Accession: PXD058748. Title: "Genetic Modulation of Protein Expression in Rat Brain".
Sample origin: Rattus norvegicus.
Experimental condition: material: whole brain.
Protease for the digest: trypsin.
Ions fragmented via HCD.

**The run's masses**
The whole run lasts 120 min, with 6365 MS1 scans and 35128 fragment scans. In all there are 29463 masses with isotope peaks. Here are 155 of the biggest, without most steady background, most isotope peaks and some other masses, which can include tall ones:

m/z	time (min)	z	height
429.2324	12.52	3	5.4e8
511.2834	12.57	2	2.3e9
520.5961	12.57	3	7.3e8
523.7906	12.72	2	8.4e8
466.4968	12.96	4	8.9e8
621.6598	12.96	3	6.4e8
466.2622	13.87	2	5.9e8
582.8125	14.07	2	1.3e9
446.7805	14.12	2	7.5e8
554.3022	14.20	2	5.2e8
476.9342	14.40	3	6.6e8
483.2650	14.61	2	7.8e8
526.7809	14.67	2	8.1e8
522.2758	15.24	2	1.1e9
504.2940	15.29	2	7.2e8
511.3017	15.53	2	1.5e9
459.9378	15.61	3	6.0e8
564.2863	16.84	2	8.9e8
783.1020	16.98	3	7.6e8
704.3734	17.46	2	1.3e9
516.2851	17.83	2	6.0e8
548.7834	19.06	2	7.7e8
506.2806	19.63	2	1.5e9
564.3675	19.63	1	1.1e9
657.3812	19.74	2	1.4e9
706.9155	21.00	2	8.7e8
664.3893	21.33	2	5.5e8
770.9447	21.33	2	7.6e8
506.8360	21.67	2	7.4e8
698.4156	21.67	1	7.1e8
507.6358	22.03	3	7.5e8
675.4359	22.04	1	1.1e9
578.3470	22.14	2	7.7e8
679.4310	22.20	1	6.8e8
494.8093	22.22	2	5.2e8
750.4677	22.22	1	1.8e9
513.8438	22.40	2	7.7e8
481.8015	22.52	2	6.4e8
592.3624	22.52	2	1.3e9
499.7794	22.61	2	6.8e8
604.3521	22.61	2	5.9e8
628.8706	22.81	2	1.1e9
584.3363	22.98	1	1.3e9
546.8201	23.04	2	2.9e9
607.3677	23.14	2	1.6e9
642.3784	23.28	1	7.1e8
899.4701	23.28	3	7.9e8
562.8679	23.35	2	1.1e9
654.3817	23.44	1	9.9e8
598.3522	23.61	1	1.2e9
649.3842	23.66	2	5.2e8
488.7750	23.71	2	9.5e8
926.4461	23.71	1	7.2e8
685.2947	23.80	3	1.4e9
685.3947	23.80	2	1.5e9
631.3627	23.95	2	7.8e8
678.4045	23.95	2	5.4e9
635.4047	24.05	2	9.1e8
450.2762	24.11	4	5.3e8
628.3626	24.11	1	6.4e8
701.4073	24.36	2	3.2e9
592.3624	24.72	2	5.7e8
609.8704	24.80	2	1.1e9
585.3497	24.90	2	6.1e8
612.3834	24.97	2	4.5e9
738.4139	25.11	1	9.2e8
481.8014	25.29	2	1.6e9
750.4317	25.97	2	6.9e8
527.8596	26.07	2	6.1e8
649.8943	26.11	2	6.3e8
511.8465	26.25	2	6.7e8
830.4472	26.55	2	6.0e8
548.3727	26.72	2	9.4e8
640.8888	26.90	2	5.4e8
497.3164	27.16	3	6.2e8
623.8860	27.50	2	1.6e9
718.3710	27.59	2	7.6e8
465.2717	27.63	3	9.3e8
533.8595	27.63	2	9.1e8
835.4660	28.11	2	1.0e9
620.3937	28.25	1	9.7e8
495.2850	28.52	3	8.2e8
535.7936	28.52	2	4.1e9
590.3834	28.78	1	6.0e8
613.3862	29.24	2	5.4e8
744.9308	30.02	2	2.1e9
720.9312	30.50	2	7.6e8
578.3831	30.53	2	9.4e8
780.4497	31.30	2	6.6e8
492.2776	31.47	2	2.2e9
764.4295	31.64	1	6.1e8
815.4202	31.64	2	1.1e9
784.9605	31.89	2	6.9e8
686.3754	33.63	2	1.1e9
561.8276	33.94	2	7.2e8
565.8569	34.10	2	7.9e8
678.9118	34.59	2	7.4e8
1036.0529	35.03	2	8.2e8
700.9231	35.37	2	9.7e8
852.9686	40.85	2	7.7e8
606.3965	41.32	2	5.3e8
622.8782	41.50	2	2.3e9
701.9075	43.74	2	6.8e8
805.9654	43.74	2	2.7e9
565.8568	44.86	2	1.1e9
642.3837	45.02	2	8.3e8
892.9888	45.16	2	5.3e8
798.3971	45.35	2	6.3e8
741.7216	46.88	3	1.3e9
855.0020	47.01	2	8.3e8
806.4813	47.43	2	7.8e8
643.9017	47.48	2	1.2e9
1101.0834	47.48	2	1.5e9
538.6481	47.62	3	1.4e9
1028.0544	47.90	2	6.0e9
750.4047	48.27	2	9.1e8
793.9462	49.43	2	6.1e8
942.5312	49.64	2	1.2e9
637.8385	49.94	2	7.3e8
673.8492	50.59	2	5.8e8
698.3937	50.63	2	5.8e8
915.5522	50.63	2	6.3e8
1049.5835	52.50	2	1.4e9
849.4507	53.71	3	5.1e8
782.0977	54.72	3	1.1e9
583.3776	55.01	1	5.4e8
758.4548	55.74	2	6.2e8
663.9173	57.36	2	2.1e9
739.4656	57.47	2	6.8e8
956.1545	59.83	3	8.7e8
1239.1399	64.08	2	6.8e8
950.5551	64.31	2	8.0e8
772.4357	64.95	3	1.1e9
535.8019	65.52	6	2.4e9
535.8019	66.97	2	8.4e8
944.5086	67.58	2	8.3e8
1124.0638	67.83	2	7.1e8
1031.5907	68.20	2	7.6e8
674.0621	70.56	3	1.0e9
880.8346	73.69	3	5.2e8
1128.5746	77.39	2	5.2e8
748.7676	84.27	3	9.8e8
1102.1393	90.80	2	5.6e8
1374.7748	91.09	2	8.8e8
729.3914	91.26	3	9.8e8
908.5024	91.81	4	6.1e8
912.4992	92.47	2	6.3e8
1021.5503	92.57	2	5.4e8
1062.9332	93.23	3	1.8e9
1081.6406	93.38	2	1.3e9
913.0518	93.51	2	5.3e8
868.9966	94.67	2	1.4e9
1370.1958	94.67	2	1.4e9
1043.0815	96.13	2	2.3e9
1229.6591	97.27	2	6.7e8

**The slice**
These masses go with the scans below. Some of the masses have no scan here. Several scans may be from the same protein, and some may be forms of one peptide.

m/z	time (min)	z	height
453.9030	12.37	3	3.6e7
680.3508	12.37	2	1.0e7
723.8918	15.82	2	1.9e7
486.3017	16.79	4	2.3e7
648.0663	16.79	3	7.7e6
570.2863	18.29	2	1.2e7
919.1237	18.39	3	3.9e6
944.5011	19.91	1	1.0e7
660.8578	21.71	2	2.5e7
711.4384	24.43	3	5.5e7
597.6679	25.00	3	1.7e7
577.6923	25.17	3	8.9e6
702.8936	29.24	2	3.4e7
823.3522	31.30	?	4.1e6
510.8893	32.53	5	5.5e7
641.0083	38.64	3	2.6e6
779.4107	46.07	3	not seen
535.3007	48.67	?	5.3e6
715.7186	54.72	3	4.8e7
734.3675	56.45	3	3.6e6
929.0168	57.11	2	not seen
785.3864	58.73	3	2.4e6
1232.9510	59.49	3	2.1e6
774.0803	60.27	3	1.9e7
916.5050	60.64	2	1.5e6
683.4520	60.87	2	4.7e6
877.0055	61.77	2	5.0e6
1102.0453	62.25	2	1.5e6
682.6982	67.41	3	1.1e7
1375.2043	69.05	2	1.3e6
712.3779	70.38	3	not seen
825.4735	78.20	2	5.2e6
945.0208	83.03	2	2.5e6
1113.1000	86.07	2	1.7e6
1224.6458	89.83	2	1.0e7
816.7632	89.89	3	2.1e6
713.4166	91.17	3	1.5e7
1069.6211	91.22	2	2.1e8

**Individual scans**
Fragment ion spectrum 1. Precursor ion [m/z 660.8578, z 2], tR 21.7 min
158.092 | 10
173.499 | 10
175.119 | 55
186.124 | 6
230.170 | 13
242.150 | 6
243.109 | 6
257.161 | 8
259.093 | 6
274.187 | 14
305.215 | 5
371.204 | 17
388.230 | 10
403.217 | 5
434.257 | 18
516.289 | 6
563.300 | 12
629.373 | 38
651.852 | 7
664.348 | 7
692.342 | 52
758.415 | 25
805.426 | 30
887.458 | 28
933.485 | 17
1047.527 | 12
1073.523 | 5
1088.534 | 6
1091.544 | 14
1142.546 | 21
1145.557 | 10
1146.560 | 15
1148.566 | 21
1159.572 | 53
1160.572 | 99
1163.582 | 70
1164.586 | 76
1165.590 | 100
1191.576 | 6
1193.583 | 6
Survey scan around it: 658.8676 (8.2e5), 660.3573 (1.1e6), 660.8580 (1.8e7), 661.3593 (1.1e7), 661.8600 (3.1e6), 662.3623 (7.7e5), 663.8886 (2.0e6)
Fragment matches: 175.12 (y1), 274.19 (y2), 388.23 (y3), 516.29 (y4), 629.37 (y5), 758.42 (y6), 887.46 (y7), 434.26 (b1), 563.30 (b2), 692.34 (b3), 805.43 (b4), 933.49 (b5), 1047.53 (b6), 158.09 (y1-NH3), 257.16 (y2-NH3), 371.20 (y3-NH3), 664.35 (a3), 651.85 (precursor-H2O 2+), 305.22 (intact tag)
Top candidate: [TMTpro]-EEELQNVR, secure, 99%

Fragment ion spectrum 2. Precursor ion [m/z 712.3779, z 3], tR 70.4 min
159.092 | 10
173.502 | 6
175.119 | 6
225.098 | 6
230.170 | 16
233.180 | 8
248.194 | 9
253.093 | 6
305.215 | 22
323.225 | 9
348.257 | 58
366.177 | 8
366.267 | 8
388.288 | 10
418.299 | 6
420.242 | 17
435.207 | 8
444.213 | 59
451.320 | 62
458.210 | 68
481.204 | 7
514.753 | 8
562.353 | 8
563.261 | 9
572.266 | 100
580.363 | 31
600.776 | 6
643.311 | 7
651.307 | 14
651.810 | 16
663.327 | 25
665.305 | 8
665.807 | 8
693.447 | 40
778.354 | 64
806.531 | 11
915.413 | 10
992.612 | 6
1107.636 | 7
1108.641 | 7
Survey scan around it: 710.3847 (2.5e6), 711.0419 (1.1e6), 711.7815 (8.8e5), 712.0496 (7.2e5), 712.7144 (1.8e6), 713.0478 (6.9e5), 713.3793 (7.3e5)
Fragment matches: 451.32 (y1), 580.36 (y2), 693.45 (y3), 806.53 (y4), 992.61 (y5), 1107.64 (y6), 420.24 (b1), 663.33 (b3), 778.35 (b4), 915.41 (b5), 458.21 (b5 2+), 514.75 (b6 2+), 572.27 (b7 2+), 665.31 (b8 2+), 562.35 (y2-H2O), 563.26 (b7-H2O 2+), 225.10 (int. DH-CO), 253.09 (int. DH), 366.18 (int. DHI), 481.20 (int. DDHI), 159.09 (W immonium), 305.22 (intact tag), 665.81 (b8 2+ isotope), 1108.64 (y6 isotope)
Top candidate: [TMTpro]-DQDDHIDWLLEK[TMTpro], secure, 99%

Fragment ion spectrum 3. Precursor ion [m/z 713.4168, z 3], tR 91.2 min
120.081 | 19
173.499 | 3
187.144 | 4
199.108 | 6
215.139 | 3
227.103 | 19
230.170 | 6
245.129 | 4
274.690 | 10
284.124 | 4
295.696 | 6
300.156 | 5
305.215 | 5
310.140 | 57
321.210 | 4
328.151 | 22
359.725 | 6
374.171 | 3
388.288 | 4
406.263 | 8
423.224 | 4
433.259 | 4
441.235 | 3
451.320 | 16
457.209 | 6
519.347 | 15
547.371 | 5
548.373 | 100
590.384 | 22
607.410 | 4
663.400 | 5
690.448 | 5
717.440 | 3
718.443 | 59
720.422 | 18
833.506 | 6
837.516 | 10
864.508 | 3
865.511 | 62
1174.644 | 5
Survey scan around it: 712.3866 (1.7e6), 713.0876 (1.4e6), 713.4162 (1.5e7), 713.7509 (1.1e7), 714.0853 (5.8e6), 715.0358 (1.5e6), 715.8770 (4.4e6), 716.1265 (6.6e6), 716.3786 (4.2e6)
Fragment matches: 451.32 (y1), 548.37 (y2), 274.69 (y2 2+), 663.40 (y3), 720.42 (y4), 833.51 (y5), 406.26 (b1), 519.35 (b2), 590.38 (b3), 718.44 (b4), 865.51 (b5), 1174.64 (b8-H2O), 690.45 (a4), 837.52 (a5), 187.14 (int. TL-CO), 199.11 (int. PE-CO), 215.14 (int. TL), 227.10 (int. PE), 245.13 (int. FP), 310.14 (int. PET-H2O), 328.15 (int. PET), 374.17 (int. FPE), 441.24 (int. PETL), 120.08 (F immonium), 305.22 (intact tag)
Top candidate: [TMTpro]-TLAQFPETLLGDPK[TMTpro], secure, 99%

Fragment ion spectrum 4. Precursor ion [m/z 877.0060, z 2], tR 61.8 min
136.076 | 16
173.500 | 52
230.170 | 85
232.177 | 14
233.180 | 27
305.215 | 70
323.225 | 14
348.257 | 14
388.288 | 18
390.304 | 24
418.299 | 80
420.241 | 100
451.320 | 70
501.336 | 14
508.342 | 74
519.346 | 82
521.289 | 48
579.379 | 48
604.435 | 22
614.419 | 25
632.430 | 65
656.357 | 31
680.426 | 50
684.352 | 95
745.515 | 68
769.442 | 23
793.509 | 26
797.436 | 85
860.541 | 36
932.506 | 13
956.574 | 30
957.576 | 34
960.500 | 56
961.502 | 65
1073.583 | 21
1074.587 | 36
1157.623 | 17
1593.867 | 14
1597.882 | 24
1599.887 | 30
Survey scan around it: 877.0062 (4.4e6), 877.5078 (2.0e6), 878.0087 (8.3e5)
Fragment matches: 451.32 (y1), 508.34 (y2), 579.38 (y3), 680.43 (y4), 793.51 (y5), 956.57 (y6), 420.24 (b1), 521.29 (b2), 684.35 (b3), 797.44 (b4), 960.50 (b5), 1073.58 (b6), 656.36 (a3), 769.44 (a4), 932.51 (a5), 136.08 (Y immonium), 305.22 (intact tag), 957.58 (y6 isotope), 961.50 (b5 isotope)
Top candidate: [TMTpro]-DTYIYLTAGK[TMTpro], secure, 99%

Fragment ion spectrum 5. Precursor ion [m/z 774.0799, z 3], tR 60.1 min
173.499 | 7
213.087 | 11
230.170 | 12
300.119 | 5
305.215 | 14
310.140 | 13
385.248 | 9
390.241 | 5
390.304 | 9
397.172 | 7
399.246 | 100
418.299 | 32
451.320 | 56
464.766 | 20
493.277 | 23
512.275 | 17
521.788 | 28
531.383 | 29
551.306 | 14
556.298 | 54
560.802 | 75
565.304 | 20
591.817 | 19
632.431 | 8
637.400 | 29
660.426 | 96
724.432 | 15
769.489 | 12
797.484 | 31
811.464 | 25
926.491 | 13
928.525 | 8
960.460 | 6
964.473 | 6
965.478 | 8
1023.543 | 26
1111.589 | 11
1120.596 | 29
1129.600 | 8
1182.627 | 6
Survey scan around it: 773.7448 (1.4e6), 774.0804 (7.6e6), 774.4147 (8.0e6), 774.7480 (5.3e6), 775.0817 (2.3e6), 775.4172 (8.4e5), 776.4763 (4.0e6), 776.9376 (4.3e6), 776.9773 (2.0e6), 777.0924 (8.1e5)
Fragment matches: 451.32 (y1), 637.40 (y2), 724.43 (y3), 811.46 (y4), 926.49 (y5), 1023.54 (y6), 512.28 (y6 2+), 1120.60 (y7), 560.80 (y7 2+), 418.30 (b1), 531.38 (b2), 660.43 (b3), 797.48 (b4), 399.25 (b4 2+), 928.53 (b5), 464.77 (b5 2+), 493.28 (b6 2+), 521.79 (b7 2+), 1129.60 (b8), 565.30 (b8 2+), 390.24 (b4-H2O 2+), 1111.59 (b8-H2O), 556.30 (b8-H2O 2+), 1182.63 (b9-H2O), 591.82 (b9-H2O 2+), 390.30 (a1), 632.43 (a3), 769.49 (a4), 213.09 (int. PD), 300.12 (int. PDS), 310.14 (int. PPD), 397.17 (int. PPDS), 305.22 (intact tag)
Top candidate: [TMTpro]-LLEHMGGSAPPDSSWK[TMTpro], secure, 99%

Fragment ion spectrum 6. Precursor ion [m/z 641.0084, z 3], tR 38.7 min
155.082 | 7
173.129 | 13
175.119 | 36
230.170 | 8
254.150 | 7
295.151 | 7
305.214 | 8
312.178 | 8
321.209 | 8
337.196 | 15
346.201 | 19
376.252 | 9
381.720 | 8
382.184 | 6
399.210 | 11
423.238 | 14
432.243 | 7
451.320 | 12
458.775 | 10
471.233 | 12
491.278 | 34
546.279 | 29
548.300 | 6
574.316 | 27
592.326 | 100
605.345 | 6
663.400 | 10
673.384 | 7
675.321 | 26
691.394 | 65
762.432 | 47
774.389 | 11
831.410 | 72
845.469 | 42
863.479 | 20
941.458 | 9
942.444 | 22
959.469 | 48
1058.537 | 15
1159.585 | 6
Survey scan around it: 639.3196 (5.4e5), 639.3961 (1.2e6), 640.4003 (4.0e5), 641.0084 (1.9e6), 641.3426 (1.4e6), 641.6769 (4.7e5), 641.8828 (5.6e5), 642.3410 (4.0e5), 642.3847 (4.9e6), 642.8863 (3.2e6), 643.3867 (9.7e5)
Fragment matches: 175.12 (y1), 312.18 (y2), 399.21 (y3), 546.28 (y4), 675.32 (y5), 774.39 (y6), 831.41 (y7), 959.47 (y8), 1058.54 (y9), 1159.59 (y10), 376.25 (b1), 491.28 (b2), 592.33 (b3), 691.39 (b4), 762.43 (b5), 863.48 (b6), 295.15 (y2-NH3), 382.18 (y3-NH3), 941.46 (y8-H2O), 942.44 (y8-NH3), 471.23 (y8-H2O 2+), 574.32 (b3-H2O), 673.38 (b4-H2O), 845.47 (b6-H2O), 663.40 (a4), 305.21 (intact tag)
Top candidate: [TMTpro]-ADTVATVQGVEFSHR, secure, 99%

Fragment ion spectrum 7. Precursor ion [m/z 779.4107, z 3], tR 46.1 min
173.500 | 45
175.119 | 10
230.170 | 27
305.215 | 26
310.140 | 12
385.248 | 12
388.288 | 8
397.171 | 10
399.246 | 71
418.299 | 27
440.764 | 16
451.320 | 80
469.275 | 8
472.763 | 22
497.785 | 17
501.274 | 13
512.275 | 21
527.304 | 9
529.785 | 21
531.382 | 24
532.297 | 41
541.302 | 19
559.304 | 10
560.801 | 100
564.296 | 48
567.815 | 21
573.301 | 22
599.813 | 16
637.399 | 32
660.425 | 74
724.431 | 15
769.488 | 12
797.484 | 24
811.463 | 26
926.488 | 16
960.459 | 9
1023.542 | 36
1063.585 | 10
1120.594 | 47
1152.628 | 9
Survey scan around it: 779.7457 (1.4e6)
Compared with scan 5, this peptide measures about 15.99 Da heavier. Recurring here: that scan's y2, y3, y4, y5, y6, y6 2+, y7 and y7 2+. Shifted by that mass, divided by the ion's charge: scan 5's b5 2+ to 472.76, b6 2+ to 501.27, b7 2+ to 529.79, b8 2+ to 573.30.
Fragment matches: 451.32 (y1), 637.40 (y2), 724.43 (y3), 811.46 (y4), 926.49 (y5), 1023.54 (y6), 512.28 (y6 2+), 1120.59 (y7), 560.80 (y7 2+), 418.30 (b1), 531.38 (b2), 660.43 (b3), 797.48 (b4), 399.25 (b4 2+), 472.76 (b5 2+), 501.27 (b6 2+), 529.79 (b7 2+), 573.30 (b8 2+), 564.30 (b8-H2O 2+), 1152.63 (b9-CH4SO), 599.81 (b9-H2O 2+), 769.49 (a4), 310.14 (int. PPD), 397.17 (int. PPDS), 305.22 (intact tag)
Top candidate: [TMTpro]-LLEHM[Oxidation]GGSAPPDSSWK[TMTpro], secure, 99%

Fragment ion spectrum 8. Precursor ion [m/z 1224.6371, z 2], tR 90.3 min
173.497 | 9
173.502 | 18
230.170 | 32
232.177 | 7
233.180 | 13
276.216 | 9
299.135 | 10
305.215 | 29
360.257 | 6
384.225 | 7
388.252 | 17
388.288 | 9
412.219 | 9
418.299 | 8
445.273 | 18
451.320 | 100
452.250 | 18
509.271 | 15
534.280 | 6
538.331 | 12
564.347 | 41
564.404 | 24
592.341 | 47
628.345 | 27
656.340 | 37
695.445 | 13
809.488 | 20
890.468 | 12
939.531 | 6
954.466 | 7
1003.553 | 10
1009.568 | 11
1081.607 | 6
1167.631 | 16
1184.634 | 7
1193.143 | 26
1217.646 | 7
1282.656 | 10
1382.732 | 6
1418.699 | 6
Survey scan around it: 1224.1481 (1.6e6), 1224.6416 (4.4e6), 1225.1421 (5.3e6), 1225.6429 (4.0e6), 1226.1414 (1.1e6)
Fragment matches: 451.32 (y1), 564.40 (y2), 695.45 (y3), 809.49 (y4), 1009.57 (y6), 1167.63 (y8), 1282.66 (y9), 452.25 (b1), 509.27 (b2), 656.34 (b3), 954.47 (b6), 445.27 (b2-CH4SO), 592.34 (b3-CH4SO), 890.47 (b6-CH4SO), 1003.55 (b7-CH4SO), 1217.65 (b9-CH4SO), 628.35 (a3), 299.14 (int. PSN), 412.22 (int. PSNI), 305.22 (intact tag)
Top candidate: [TMTpro]-M[Oxidation]GFPSNIVDSAAENMIK[TMTpro], secure, 99%

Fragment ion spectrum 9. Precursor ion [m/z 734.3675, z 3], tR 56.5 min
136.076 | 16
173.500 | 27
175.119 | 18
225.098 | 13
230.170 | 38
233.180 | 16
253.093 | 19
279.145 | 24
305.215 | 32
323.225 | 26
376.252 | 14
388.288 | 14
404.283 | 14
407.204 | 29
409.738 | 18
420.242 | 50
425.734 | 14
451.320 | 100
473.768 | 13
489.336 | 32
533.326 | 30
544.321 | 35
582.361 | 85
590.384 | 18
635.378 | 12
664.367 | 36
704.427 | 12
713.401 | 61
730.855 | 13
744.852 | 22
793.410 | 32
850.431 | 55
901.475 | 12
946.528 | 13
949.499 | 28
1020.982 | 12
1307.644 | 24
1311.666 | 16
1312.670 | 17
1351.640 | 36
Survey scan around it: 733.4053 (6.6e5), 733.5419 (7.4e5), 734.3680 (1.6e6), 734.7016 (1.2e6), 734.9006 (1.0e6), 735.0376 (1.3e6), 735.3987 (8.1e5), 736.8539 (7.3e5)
Fragment matches: 451.32 (y1), 582.36 (y2), 713.40 (y3), 425.73 (y4 2+), 420.24 (b1), 533.33 (b2), 664.37 (b3), 793.41 (b4), 850.43 (b5), 949.50 (b6), 1351.64 (b10), 744.85 (b11 2+), 225.10 (int. DH-CO), 253.09 (int. DH), 305.22 (intact tag)
Top candidate: [TMTpro]-DIMEGVTADDHMMK[TMTpro], secure, 99%

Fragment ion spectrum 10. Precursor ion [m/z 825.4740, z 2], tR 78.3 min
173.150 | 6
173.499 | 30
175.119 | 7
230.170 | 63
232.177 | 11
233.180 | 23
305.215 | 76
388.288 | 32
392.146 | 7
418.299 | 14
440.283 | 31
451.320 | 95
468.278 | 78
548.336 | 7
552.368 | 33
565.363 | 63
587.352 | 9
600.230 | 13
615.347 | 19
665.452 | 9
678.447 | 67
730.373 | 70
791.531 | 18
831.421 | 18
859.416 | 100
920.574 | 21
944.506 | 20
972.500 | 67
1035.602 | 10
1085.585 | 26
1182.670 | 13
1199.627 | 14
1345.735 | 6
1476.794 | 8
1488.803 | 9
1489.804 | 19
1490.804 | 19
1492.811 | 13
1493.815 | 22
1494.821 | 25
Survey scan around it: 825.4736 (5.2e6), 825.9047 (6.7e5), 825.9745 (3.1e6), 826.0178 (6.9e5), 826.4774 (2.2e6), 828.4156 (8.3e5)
Fragment matches: 451.32 (y1), 565.36 (y2), 678.45 (y3), 791.53 (y4), 920.57 (y5), 1035.60 (y6), 1182.67 (y7), 468.28 (b1), 615.35 (b2), 730.37 (b3), 859.42 (b4), 972.50 (b5), 1085.59 (b6), 1199.63 (b7), 548.34 (y2-NH3), 440.28 (a1), 587.35 (a2), 831.42 (a4), 944.51 (a5), 392.15 (int. FDE), 305.22 (intact tag)
Top candidate: [TMTpro]-YFDEILNK[TMTpro], secure, 99%

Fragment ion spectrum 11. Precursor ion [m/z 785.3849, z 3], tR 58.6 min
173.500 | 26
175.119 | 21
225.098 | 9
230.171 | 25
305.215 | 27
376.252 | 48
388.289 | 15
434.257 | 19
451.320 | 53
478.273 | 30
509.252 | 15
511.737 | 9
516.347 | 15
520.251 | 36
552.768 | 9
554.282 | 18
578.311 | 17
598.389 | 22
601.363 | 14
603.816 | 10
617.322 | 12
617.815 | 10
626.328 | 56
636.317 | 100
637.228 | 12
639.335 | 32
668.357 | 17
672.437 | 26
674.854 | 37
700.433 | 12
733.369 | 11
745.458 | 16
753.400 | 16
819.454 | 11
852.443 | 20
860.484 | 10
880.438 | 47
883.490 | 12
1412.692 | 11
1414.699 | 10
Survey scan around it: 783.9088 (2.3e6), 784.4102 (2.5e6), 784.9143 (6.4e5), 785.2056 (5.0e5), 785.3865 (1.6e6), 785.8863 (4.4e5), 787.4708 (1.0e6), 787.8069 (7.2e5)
Fragment matches: 451.32 (y1), 598.39 (y2), 745.46 (y3), 860.48 (y4), 434.26 (b1), 636.32 (b3), 733.37 (b4), 880.44 (b5), 509.25 (b6 2+), 552.77 (b7 2+), 852.44 (a5), 305.22 (intact tag)
Top candidate: [TMTpro]-ESDPFHSSTSDDFFK[TMTpro], secure, 99%

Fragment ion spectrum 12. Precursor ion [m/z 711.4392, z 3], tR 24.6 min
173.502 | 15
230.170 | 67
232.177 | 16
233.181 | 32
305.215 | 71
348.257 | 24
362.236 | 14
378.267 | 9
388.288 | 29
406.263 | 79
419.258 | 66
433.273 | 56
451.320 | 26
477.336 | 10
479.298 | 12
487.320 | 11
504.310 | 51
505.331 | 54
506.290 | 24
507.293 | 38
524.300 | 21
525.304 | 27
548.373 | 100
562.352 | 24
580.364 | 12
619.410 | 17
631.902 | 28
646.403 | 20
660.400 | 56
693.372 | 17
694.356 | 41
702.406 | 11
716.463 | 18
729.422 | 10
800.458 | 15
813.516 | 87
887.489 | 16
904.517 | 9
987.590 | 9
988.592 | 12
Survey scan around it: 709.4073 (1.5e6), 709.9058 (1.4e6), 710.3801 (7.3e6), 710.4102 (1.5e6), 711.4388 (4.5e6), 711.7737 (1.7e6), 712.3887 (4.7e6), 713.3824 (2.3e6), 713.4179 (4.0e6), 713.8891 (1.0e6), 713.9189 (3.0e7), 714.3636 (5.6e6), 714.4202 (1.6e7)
Fragment matches: 451.32 (y1), 548.37 (y2), 619.41 (y3), 716.46 (y4), 813.52 (y5), 433.27 (b1), 504.31 (b2), 729.42 (b4), 800.46 (b5), 887.49 (b6), 660.40 (b7 2+), 305.22 (intact tag)
Top candidate: [TMTpro]-QAPQASK[TMTpro]PPAPK[TMTpro], secure, 99%

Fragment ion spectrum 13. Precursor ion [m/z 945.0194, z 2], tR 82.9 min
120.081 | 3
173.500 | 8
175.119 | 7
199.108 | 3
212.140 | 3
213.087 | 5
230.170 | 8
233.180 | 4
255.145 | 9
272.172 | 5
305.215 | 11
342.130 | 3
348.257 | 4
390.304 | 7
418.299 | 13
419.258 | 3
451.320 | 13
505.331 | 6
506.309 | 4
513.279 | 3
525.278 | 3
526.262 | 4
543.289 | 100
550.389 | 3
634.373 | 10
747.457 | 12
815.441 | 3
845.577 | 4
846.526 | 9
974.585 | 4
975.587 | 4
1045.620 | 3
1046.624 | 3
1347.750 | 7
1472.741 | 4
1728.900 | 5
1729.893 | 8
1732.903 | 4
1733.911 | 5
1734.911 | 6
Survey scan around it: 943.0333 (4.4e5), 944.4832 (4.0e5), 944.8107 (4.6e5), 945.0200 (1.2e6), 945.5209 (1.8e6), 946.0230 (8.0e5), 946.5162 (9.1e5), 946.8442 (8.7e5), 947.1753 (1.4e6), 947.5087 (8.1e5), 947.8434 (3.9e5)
Fragment matches: 175.12 (y1), 272.17 (y2), 543.29 (y5), 418.30 (b1), 505.33 (b2), 634.37 (b3), 747.46 (b4), 846.53 (b5), 974.59 (b6), 1045.62 (b7), 255.15 (y2-NH3), 525.28 (y5-H2O), 526.26 (y5-NH3), 390.30 (a1), 213.09 (int. DP), 305.22 (intact tag), 975.59 (b6 isotope), 1046.62 (b7 isotope)
Top candidate: [TMTpro]-LSELVQAVSDPSSPR, secure, 99%

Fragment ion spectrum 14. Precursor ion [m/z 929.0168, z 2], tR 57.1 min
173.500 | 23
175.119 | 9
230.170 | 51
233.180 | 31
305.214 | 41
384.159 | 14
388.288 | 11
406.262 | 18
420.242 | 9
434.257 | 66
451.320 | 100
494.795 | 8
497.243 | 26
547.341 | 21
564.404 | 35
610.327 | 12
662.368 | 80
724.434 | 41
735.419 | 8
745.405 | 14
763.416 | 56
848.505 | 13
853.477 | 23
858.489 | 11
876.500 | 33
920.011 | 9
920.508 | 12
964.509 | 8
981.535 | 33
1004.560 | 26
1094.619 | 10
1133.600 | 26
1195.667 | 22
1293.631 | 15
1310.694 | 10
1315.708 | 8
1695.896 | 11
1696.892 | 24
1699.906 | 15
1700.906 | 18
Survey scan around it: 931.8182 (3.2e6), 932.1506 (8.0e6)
Fragment matches: 451.32 (y1), 564.40 (y2), 724.43 (y3), 853.48 (y4), 981.54 (y5), 1094.62 (y6), 1195.67 (y7), 1310.69 (y8), 434.26 (b1), 547.34 (b2), 662.37 (b3), 763.42 (b4), 876.50 (b5), 1004.56 (b6), 1133.60 (b7), 1293.63 (b8), 964.51 (y5-NH3), 745.41 (b4-H2O), 858.49 (b5-H2O), 406.26 (a1), 735.42 (a4), 848.51 (a5), 920.01 (precursor-H2O 2+), 920.51 (precursor-NH3 2+), 305.21 (intact tag)
Top candidate: [TMTpro]-ELDTIQEC[Carbamidomethyl]IK[TMTpro], secure, 99%

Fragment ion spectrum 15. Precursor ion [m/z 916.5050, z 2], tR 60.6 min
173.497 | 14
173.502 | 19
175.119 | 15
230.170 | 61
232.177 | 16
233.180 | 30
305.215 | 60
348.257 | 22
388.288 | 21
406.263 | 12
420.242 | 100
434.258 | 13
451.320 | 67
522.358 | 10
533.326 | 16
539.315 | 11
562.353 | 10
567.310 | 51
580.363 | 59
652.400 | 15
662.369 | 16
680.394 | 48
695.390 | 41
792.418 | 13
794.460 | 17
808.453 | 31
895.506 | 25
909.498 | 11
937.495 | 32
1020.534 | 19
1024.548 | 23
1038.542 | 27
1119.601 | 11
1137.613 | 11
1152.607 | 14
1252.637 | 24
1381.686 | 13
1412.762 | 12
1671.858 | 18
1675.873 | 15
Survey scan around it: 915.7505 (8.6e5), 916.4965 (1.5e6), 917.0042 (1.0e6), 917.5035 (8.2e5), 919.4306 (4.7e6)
Fragment matches: 451.32 (y1), 580.36 (y2), 695.39 (y3), 794.46 (y4), 895.51 (y5), 1024.55 (y6), 1152.61 (y7), 1412.76 (y9), 420.24 (b1), 567.31 (b2), 680.39 (b3), 808.45 (b4), 937.50 (b5), 1038.54 (b6), 1137.61 (b7), 1252.64 (b8), 1381.69 (b9), 562.35 (y2-H2O), 1020.53 (b6-H2O), 1119.60 (b7-H2O), 539.32 (a2), 652.40 (a3), 909.50 (a5), 305.22 (intact tag)
Top candidate: [TMTpro]-DFLQETVDEK[TMTpro], secure, 99%

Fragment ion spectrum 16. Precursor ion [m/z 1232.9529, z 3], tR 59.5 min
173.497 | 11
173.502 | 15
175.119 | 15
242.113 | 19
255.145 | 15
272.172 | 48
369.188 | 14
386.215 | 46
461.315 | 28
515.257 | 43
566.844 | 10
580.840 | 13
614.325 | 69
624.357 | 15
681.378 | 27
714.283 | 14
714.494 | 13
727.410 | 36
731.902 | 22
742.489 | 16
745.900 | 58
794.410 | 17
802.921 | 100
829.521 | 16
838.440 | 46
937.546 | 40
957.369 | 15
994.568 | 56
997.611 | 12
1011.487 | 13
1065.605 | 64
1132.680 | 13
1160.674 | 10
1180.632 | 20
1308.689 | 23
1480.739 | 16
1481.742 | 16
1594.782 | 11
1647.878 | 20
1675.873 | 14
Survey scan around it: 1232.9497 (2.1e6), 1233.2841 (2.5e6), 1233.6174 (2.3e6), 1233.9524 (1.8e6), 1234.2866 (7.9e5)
Fragment matches: 175.12 (y1), 272.17 (y2), 386.22 (y3), 515.26 (y4), 614.33 (y5), 727.41 (y6), 937.55 (y8), 994.57 (y9), 1065.61 (y10), 1180.63 (y11), 1308.69 (y12), 1480.74 (y14), 1594.78 (y15), 1011.49 (y19 2+), 461.32 (b1), 742.49 (b4), 829.52 (b5), 997.61 (b7), 1160.67 (b8), 580.84 (b8 2+), 624.36 (b9 2+), 681.38 (b10 2+), 745.90 (b11 2+), 802.92 (b12 2+), 1675.87 (b13), 838.44 (b13 2+), 255.15 (y2-NH3), 369.19 (y3-NH3), 794.41 (b12-NH3 2+), 714.49 (a4), 1132.68 (a8), 1647.88 (a13), 242.11 (int. PGS), 1481.74 (y14 isotope)
Top candidate: [TMTpro]-RPAISPAYSNENAPGSWNGDQDAGPLLVENPR, secure, 99%

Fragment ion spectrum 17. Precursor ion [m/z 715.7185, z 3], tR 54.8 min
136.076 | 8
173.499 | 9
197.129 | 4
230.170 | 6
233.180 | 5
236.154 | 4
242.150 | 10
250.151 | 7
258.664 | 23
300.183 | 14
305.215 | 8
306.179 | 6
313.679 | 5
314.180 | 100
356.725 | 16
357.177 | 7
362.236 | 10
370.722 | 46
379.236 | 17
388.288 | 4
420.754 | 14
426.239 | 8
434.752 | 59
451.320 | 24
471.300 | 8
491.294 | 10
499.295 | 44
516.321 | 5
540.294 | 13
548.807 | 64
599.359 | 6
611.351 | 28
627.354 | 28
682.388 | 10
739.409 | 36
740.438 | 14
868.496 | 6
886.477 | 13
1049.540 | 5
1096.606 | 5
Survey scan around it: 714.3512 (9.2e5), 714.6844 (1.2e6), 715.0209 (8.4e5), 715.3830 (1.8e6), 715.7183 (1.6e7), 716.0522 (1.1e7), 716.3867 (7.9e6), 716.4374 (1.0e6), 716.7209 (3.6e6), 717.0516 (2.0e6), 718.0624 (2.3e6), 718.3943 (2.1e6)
Fragment matches: 451.32 (y1), 611.35 (y2), 306.18 (y2 2+), 682.39 (y3), 739.41 (y4), 886.48 (y5), 1049.54 (y6), 362.24 (b1), 499.30 (b2), 250.15 (b2 2+), 627.35 (b3), 314.18 (b3 2+), 740.44 (b4), 370.72 (b4 2+), 868.50 (b5), 434.75 (b5 2+), 491.29 (b6 2+), 1096.61 (b7), 548.81 (b7 2+), 426.24 (b5-NH3 2+), 540.29 (b7-NH3 2+), 471.30 (a2), 599.36 (a3), 242.15 (int. QL), 357.18 (int. QLD), 136.08 (Y immonium), 305.22 (intact tag)
Top candidate: [TMTpro]-GHQLQLDYFGAC[Carbamidomethyl]K[TMTpro], secure, 99%

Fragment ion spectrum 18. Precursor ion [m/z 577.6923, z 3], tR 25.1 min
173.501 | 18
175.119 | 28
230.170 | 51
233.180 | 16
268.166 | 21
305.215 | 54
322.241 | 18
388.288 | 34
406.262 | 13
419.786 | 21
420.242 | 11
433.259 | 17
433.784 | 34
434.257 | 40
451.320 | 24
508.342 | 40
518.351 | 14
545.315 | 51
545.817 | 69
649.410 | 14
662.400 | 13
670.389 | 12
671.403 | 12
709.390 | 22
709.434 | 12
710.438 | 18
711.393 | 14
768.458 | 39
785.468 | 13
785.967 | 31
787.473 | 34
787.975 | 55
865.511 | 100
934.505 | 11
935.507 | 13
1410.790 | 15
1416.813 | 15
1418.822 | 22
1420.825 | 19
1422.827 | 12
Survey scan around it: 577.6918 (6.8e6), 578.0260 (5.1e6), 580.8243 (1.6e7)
Fragment matches: 451.32 (y1), 508.34 (y2), 671.40 (y3), 768.46 (y4), 865.51 (y5), 433.26 (y5 2+), 649.41 (y6 2+), 434.26 (b1), 433.78 (b2 2+), 406.26 (a1), 305.22 (intact tag)
Top candidate: [TMTpro]-EK[TMTpro]PPYGK[TMTpro], secure, 99%

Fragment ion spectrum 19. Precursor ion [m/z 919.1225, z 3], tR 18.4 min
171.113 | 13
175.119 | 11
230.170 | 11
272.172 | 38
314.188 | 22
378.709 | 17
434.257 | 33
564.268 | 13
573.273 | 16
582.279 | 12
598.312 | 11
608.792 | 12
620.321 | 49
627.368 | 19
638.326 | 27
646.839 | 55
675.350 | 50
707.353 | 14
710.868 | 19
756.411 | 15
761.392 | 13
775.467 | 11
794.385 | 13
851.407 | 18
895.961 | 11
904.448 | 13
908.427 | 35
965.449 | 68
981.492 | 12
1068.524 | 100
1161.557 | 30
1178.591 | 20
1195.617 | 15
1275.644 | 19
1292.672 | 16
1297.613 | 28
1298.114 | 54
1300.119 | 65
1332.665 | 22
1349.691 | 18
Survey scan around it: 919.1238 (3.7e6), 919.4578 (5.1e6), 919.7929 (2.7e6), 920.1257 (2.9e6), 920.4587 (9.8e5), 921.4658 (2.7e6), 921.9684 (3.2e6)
Fragment matches: 175.12 (y1), 272.17 (y2), 627.37 (y5), 314.19 (y5 2+), 756.41 (y6), 378.71 (y6 2+), 1195.62 (y11), 598.31 (y11 2+), 1292.67 (y12), 646.84 (y12 2+), 1349.69 (y13), 675.35 (y13 2+), 710.87 (y14 2+), 761.39 (y15 2+), 895.96 (y18 2+), 981.49 (y21 2+), 1068.52 (y23 2+), 1161.56 (y25 2+), 434.26 (b1), 620.32 (b3), 707.35 (b4), 794.39 (b5), 851.41 (b6), 908.43 (b7), 965.45 (b8), 1178.59 (y11-NH3), 1275.64 (y12-NH3), 638.33 (y12-NH3 2+), 1332.67 (y13-NH3)
Top candidate: [TMTpro]-EADSSGGGPTATAGPPAAAEEAQRPR, secure, 99%

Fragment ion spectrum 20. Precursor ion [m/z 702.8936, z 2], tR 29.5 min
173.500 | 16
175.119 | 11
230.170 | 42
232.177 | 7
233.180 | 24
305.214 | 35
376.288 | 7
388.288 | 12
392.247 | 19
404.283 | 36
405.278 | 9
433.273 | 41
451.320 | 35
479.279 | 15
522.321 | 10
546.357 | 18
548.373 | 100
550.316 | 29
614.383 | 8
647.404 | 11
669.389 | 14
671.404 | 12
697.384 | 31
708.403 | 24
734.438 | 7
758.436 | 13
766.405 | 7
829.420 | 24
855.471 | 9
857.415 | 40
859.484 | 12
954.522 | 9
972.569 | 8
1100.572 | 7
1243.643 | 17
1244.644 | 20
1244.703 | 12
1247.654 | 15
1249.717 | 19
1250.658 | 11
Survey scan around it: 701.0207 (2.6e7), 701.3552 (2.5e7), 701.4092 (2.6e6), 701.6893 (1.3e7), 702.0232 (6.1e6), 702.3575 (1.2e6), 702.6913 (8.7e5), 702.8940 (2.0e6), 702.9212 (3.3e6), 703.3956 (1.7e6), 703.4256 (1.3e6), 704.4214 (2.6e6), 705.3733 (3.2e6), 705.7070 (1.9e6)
Fragment matches: 451.32 (y1), 548.37 (y2), 708.40 (y3), 855.47 (y4), 392.25 (b1), 479.28 (b2), 550.32 (b3), 697.38 (b4), 857.42 (b5), 522.32 (a3), 669.39 (a4), 829.42 (a5), 305.21 (intact tag)
Top candidate: [TMTpro]-SSAFC[Carbamidomethyl]PK[TMTpro], secure, 99%

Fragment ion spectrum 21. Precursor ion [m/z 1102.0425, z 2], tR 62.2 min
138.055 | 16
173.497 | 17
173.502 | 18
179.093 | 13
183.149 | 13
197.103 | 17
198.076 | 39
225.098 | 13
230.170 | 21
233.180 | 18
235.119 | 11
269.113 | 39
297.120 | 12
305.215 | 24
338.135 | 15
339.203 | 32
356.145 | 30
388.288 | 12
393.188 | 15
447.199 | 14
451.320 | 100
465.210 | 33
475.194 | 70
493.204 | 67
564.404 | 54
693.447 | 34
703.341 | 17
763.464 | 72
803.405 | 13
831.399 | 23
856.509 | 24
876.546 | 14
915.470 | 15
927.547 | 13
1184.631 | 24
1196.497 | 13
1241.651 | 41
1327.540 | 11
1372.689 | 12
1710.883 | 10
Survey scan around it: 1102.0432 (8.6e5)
Fragment matches: 451.32 (y1), 763.46 (y4), 876.55 (y5), 1196.50 (b11), 1327.54 (b12), 305.22 (intact tag)
Top candidate: [Acetyl]-AGC[Carbamidomethyl]GEIDHSLNMLPTNK[TMTpro], probable, 90%

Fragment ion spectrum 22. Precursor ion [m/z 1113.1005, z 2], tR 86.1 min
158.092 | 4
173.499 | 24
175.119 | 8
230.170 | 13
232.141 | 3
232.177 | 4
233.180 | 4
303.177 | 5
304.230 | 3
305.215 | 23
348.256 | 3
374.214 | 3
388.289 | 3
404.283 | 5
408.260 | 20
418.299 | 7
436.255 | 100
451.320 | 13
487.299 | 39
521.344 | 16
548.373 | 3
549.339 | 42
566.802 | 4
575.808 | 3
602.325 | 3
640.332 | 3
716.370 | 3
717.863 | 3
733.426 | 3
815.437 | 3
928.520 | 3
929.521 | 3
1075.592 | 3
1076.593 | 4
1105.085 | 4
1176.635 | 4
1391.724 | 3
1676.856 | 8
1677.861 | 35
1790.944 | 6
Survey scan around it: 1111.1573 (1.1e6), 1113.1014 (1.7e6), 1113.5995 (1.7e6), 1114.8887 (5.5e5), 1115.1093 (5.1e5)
Fragment matches: 175.12 (y1), 232.14 (y2), 303.18 (y3), 374.21 (y4), 487.30 (y5), 602.33 (y6), 716.37 (y7), 815.44 (y8), 928.52 (y9), 1075.59 (y10), 1176.64 (y11), 1391.72 (y13), 1676.86 (y16), 436.26 (b1), 549.34 (b2), 733.43 (b4), 158.09 (y1-NH3), 408.26 (a1), 521.34 (a2), 305.22 (intact tag), 929.52 (y9 isotope)
Top candidate: [TMTpro]-MIPSTSQTFLVNDLAAGR, secure, 99%

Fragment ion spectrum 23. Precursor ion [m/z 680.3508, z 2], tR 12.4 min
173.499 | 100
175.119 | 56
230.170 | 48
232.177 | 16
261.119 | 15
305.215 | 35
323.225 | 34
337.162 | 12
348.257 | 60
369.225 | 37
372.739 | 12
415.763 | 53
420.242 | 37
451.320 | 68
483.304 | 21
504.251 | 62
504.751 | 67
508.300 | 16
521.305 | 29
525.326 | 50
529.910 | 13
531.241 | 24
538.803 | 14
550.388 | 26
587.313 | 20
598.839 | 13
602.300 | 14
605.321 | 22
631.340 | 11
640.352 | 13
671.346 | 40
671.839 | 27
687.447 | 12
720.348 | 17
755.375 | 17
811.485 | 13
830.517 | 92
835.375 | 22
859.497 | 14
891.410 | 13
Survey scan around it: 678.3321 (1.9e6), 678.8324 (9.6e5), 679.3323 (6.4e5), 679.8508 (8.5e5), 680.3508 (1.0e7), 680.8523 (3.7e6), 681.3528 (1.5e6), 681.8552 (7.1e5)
Fragment matches: 175.12 (y1), 369.23 (y3), 525.33 (y4), 640.35 (y5), 755.38 (y6), 605.32 (b3), 720.35 (b4), 835.38 (b5), 508.30 (y4-NH3), 587.31 (b3-H2O), 671.35 (precursor-H2O 2+), 671.84 (precursor-NH3 2+), 305.22 (intact tag)
Top candidate: [TMTpro]-NADDDRPPR, secure, 98%

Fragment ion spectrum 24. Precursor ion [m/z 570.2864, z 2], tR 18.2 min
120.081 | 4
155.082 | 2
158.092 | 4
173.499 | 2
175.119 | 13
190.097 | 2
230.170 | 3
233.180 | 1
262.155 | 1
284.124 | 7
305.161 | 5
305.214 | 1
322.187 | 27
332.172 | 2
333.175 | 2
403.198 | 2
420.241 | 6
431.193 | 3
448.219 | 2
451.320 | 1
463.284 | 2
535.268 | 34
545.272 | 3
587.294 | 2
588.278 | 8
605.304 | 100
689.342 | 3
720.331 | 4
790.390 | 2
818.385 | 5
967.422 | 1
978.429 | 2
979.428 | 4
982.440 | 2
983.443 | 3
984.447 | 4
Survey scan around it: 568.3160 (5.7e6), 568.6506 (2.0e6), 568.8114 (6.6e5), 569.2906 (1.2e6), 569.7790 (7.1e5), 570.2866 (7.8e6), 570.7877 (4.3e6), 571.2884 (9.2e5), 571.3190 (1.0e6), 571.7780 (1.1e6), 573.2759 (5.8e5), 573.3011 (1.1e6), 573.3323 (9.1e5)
Fragment matches: 175.12 (y1), 322.19 (y2), 605.30 (y5), 720.33 (y6), 420.24 (b1), 535.27 (b2), 689.34 (b4), 818.39 (b5), 158.09 (y1-NH3), 305.16 (y2-NH3), 587.29 (y5-H2O), 588.28 (y5-NH3), 790.39 (a5), 155.08 (int. PG), 284.12 (int. PGE), 431.19 (int. PGEF), 120.08 (F immonium), 305.21 (intact tag)
Top candidate: [TMTpro]-DDPGEFR, probable, 95%

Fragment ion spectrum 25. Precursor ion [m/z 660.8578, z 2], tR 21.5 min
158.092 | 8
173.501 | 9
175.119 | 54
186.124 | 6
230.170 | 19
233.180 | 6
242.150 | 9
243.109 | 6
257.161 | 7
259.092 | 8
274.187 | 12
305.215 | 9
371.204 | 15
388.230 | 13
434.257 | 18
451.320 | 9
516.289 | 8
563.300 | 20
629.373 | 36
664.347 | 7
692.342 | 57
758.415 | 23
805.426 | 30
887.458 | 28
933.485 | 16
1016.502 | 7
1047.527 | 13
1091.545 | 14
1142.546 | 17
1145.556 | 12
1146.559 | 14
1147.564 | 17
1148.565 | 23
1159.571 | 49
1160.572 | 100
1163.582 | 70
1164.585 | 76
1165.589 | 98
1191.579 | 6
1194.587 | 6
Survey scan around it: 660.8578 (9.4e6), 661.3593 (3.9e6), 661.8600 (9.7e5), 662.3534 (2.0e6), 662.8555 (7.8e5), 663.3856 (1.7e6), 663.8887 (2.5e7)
Same precursor as scan 1 and at about the same time. The peaks in common include scan 1's b6, y1, y2, y3, y4, y5, y6 and y7.
Fragment matches: 175.12 (y1), 274.19 (y2), 388.23 (y3), 516.29 (y4), 629.37 (y5), 758.42 (y6), 887.46 (y7), 434.26 (b1), 563.30 (b2), 692.34 (b3), 805.43 (b4), 933.49 (b5), 1047.53 (b6), 158.09 (y1-NH3), 257.16 (y2-NH3), 371.20 (y3-NH3), 664.35 (a3), 305.22 (intact tag)
Top candidate: [TMTpro]-EEELQNVR, secure, 99%

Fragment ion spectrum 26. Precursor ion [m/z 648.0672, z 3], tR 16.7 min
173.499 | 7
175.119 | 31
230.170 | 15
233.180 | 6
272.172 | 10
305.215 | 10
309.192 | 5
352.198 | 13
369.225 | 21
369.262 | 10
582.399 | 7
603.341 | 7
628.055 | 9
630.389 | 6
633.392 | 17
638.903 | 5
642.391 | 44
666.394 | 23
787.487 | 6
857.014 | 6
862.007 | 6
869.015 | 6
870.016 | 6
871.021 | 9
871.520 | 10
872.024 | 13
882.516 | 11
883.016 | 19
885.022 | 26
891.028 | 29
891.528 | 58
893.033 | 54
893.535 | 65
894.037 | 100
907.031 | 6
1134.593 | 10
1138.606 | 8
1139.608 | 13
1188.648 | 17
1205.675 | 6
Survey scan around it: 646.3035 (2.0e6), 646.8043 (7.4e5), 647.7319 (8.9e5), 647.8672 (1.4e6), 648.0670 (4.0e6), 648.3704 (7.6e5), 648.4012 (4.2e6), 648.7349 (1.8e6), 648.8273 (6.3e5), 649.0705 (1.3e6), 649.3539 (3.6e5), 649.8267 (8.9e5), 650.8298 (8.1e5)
Fragment matches: 175.12 (y1), 272.17 (y2), 369.23 (y3), 666.39 (y6), 1205.68 (y11), 603.34 (y11 2+), 369.26 (b1 2+), 638.90 (b6 2+), 787.49 (b9 2+), 352.20 (y3-NH3), 1188.65 (y11-NH3), 630.39 (b6-NH3 2+), 642.39 (precursor-NH3 3+), 305.22 (intact tag)
Top candidate: [TMTpro]-K[TMTpro]PNATRPVTPPR, probable, 90%

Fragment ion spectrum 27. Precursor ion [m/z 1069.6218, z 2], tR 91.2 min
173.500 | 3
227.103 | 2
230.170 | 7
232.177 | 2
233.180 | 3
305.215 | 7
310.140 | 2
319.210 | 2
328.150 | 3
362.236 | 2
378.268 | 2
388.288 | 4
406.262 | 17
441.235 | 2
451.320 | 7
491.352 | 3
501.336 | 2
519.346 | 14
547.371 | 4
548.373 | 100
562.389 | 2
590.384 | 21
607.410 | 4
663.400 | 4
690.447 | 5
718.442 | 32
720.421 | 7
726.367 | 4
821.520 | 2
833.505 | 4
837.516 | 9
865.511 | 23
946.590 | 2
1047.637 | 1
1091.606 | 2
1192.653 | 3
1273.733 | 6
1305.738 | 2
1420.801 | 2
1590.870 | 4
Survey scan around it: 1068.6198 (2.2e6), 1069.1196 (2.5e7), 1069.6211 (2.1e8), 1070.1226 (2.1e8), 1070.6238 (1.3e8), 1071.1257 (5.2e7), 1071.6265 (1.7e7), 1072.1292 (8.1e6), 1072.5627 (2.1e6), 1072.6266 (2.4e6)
The same neutral mass as scan 3, in a different charge state and at about the same time. Recurring here: scan 3's b3, b4, b5, y1, y2, y3, y4 and y5.
Fragment matches: 451.32 (y1), 548.37 (y2), 663.40 (y3), 720.42 (y4), 833.51 (y5), 946.59 (y6), 1047.64 (y7), 1273.73 (y9), 1420.80 (y10), 406.26 (b1), 519.35 (b2), 590.38 (b3), 718.44 (b4), 865.51 (b5), 1091.61 (b7), 1192.65 (b8), 1305.74 (b9), 1590.87 (b12), 501.34 (b2-H2O), 378.27 (a1), 491.35 (a2), 562.39 (a3), 690.45 (a4), 837.52 (a5), 227.10 (int. PE), 310.14 (int. PET-H2O), 328.15 (int. PET), 441.24 (int. PETL), 305.22 (intact tag)
Top candidate: [TMTpro]-TLAQFPETLLGDPK[TMTpro], secure, 99%

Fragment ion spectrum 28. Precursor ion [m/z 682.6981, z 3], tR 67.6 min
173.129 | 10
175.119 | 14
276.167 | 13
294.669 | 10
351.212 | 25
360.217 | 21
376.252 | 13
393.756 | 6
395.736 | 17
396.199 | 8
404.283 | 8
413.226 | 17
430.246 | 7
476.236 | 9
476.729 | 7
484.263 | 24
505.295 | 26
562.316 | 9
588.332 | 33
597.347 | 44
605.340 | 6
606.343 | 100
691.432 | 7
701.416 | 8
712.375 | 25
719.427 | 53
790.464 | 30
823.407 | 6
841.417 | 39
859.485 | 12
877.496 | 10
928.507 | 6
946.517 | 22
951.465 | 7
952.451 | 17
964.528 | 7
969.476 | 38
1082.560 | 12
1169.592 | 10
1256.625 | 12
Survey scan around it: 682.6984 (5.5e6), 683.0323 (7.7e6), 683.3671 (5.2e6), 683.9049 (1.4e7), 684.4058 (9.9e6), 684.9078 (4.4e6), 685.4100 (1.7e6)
Fragment matches: 175.12 (y1), 276.17 (y2), 413.23 (y3), 484.26 (y4), 597.35 (y5), 712.38 (y6), 841.42 (y7), 969.48 (y8), 1082.56 (y9), 1169.59 (y10), 1256.63 (y11), 376.25 (b1), 505.30 (b2), 606.34 (b3), 719.43 (b4), 790.46 (b5), 877.50 (b6), 964.53 (b7), 396.20 (y3-NH3), 823.41 (y7-H2O), 951.47 (y8-H2O), 952.45 (y8-NH3), 476.24 (y8-H2O 2+), 476.73 (y8-NH3 2+), 588.33 (b3-H2O), 701.42 (b4-H2O), 859.49 (b6-H2O), 946.52 (b7-H2O), 691.43 (a4)
Top candidate: [TMTpro]-AETLASSLQEDLAHTR, secure, 99%

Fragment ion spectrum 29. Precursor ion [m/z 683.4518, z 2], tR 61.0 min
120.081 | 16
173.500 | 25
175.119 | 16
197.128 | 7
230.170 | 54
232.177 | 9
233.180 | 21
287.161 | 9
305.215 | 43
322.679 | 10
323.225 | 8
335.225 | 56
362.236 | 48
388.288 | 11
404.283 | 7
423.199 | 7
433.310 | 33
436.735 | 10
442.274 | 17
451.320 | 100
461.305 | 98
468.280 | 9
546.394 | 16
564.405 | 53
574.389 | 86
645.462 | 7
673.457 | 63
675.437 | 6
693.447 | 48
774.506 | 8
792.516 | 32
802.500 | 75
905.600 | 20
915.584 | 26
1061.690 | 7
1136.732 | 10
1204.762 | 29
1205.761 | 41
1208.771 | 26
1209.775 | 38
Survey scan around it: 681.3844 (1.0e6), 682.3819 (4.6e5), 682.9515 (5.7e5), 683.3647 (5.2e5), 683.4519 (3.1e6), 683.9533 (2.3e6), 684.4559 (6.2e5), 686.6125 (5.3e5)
Fragment matches: 451.32 (y1), 564.41 (y2), 693.45 (y3), 792.52 (y4), 905.60 (y5), 362.24 (b1), 461.31 (b2), 574.39 (b3), 673.46 (b4), 802.50 (b5), 915.58 (b6), 675.44 (y3-H2O), 774.51 (y4-H2O), 433.31 (a2), 546.39 (a3), 645.46 (a4), 305.22 (intact tag)
Top candidate: [TMTpro]-GVIVELK[TMTpro], secure, 99%

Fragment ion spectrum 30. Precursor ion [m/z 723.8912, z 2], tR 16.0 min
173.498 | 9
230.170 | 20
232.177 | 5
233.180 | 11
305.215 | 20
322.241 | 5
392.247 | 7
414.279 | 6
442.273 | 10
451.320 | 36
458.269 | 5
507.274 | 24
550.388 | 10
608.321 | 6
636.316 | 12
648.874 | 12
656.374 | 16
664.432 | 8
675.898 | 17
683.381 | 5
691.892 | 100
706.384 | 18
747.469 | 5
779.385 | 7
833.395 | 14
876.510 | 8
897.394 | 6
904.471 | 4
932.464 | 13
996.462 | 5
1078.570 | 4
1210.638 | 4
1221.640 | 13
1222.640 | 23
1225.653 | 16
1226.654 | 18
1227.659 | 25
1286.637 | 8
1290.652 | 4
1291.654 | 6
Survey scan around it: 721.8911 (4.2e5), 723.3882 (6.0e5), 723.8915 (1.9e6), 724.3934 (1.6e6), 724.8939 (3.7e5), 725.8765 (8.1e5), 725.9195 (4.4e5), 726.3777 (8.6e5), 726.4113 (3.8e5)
Fragment matches: 451.32 (y1), 550.39 (y2), 664.43 (y3), 392.25 (b1), 507.27 (b2), 636.32 (b3), 897.39 (b5), 996.46 (b6), 747.47 (y4-CH4SO), 876.51 (y5-CH4SO), 833.40 (b5-CH4SO), 932.46 (b6-CH4SO), 608.32 (a3), 691.89 (precursor-CH4SO 2+), 305.22 (intact tag)
Top candidate: [TMTpro]-SDEM[Oxidation]NVK[TMTpro], secure, 99%

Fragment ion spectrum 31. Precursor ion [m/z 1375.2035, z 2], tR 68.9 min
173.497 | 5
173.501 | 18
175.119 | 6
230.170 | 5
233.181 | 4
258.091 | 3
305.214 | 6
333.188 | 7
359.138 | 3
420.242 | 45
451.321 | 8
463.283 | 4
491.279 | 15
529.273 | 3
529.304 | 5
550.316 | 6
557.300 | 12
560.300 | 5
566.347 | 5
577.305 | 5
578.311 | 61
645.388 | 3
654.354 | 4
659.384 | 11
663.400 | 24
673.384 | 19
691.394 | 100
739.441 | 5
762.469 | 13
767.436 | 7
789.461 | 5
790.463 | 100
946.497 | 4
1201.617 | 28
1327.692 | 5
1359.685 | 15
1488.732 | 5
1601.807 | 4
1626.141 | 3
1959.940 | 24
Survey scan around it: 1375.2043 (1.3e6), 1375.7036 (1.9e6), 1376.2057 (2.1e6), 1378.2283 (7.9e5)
Fragment matches: 175.12 (y1), 333.19 (y3), 659.38 (y6), 946.50 (y9), 1201.62 (y12), 1359.69 (y14), 1488.73 (y15), 1601.81 (y16), 1959.94 (y19), 420.24 (b1), 491.28 (b2), 578.31 (b3), 691.39 (b4), 790.46 (b5), 529.27 (y5-NH3), 560.30 (b3-H2O), 673.38 (b4-H2O), 463.28 (a2), 550.32 (a3), 663.40 (a4), 762.47 (a5), 258.09 (int. PC[Carbamidomethyl]), 359.14 (int. PC[Carbamidomethyl]T), 305.21 (intact tag)
Top candidate: [TMTpro]-DASLVPC[Carbamidomethyl]TLEGTPGTSAELNVGTR, secure, 99%

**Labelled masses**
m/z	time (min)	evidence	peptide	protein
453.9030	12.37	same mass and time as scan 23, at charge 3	[TMTpro]-NADDDRPPR	Eif3a
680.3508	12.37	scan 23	[TMTpro]-NADDDRPPR	Eif3a
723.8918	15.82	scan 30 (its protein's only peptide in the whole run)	[TMTpro]-SDEM[Oxidation]NVK[TMTpro]	Myl6 (rests on one peptide)
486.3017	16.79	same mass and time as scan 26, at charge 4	[TMTpro]-K[TMTpro]PNATRPVTPPR	Ppp1cc
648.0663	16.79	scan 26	[TMTpro]-K[TMTpro]PNATRPVTPPR	Ppp1cc
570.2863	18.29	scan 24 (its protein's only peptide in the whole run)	[TMTpro]-DDPGEFR	Hectd1 (rests on one peptide)
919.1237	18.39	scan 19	[TMTpro]-EADSSGGGPTATAGPPAAAEEAQRPR	Mtss1
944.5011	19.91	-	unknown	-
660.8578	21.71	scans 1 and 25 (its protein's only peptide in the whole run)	[TMTpro]-EEELQNVR	Gripap1 (rests on one peptide)
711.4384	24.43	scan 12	[TMTpro]-QAPQASK[TMTpro]PPAPK[TMTpro]	Oxr1
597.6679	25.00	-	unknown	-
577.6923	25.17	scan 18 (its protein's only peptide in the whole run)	[TMTpro]-EK[TMTpro]PPYGK[TMTpro]	Slc24a4 (rests on one peptide)
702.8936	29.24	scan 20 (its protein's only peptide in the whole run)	[TMTpro]-SSAFC[Carbamidomethyl]PK[TMTpro]	Slc44a1 (rests on one peptide)
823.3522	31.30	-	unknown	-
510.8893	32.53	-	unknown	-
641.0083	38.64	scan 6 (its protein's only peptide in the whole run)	[TMTpro]-ADTVATVQGVEFSHR	Apob (rests on one peptide)
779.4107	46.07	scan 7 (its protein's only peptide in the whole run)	[TMTpro]-LLEHM[Oxidation]GGSAPPDSSWK[TMTpro]	Folh1 (rests on one peptide)
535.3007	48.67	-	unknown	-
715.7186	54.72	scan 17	[TMTpro]-GHQLQLDYFGAC[Carbamidomethyl]K[TMTpro]	Sparcl1
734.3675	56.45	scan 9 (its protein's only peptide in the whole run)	[TMTpro]-DIMEGVTADDHMMK[TMTpro]	Zfp326 (rests on one peptide)
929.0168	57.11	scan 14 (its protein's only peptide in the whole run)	[TMTpro]-ELDTIQEC[Carbamidomethyl]IK[TMTpro]	Uaca (rests on one peptide)
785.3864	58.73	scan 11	[TMTpro]-ESDPFHSSTSDDFFK[TMTpro]	Eps15l1
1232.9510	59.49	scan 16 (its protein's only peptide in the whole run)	[TMTpro]-RPAISPAYSNENAPGSWNGDQDAGPLLVENPR	Nlgn3 (rests on one peptide)
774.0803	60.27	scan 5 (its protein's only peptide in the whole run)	[TMTpro]-LLEHMGGSAPPDSSWK[TMTpro]	Folh1 (rests on one peptide)
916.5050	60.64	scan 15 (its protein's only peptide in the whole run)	[TMTpro]-DFLQETVDEK[TMTpro]	Cep135 (rests on one peptide)
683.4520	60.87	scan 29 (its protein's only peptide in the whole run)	[TMTpro]-GVIVELK[TMTpro]	Gldc (rests on one peptide)
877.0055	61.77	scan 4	[TMTpro]-DTYIYLTAGK[TMTpro]	Plxnc1
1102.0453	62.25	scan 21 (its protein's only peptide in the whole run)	[Acetyl]-AGC[Carbamidomethyl]GEIDHSLNMLPTNK[TMTpro]	Rnf146 (rests on one peptide)
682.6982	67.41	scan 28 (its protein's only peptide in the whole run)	[TMTpro]-AETLASSLQEDLAHTR	Specc1l (rests on one peptide)
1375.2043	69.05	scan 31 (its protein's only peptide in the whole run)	[TMTpro]-DASLVPC[Carbamidomethyl]TLEGTPGTSAELNVGTR	Rell2 (rests on one peptide)
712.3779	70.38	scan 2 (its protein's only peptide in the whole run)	[TMTpro]-DQDDHIDWLLEK[TMTpro]	Vps41 (rests on one peptide)
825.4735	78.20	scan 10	[TMTpro]-YFDEILNK[TMTpro]	Plxnc1
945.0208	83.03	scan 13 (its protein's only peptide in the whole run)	[TMTpro]-LSELVQAVSDPSSPR	Tpp1 (rests on one peptide)
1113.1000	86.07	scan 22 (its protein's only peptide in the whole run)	[TMTpro]-MIPSTSQTFLVNDLAAGR	Lrfn1 (rests on one peptide)
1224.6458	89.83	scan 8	[TMTpro]-M[Oxidation]GFPSNIVDSAAENMIK[TMTpro]	Sucla2
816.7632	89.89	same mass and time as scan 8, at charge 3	[TMTpro]-M[Oxidation]GFPSNIVDSAAENMIK[TMTpro]	Sucla2
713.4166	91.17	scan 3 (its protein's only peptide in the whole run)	[TMTpro]-TLAQFPETLLGDPK[TMTpro]	Kcna2 (rests on one peptide)
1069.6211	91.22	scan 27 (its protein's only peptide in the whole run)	[TMTpro]-TLAQFPETLLGDPK[TMTpro]	Kcna2 (rests on one peptide)

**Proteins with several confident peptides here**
- Scans 4 and 10: 2 peptides of Plexin C1 (Plxnc1, A0A8I5ZKT8). These scans cover residues 621-630 and 1722-1729 of its 1759 residues.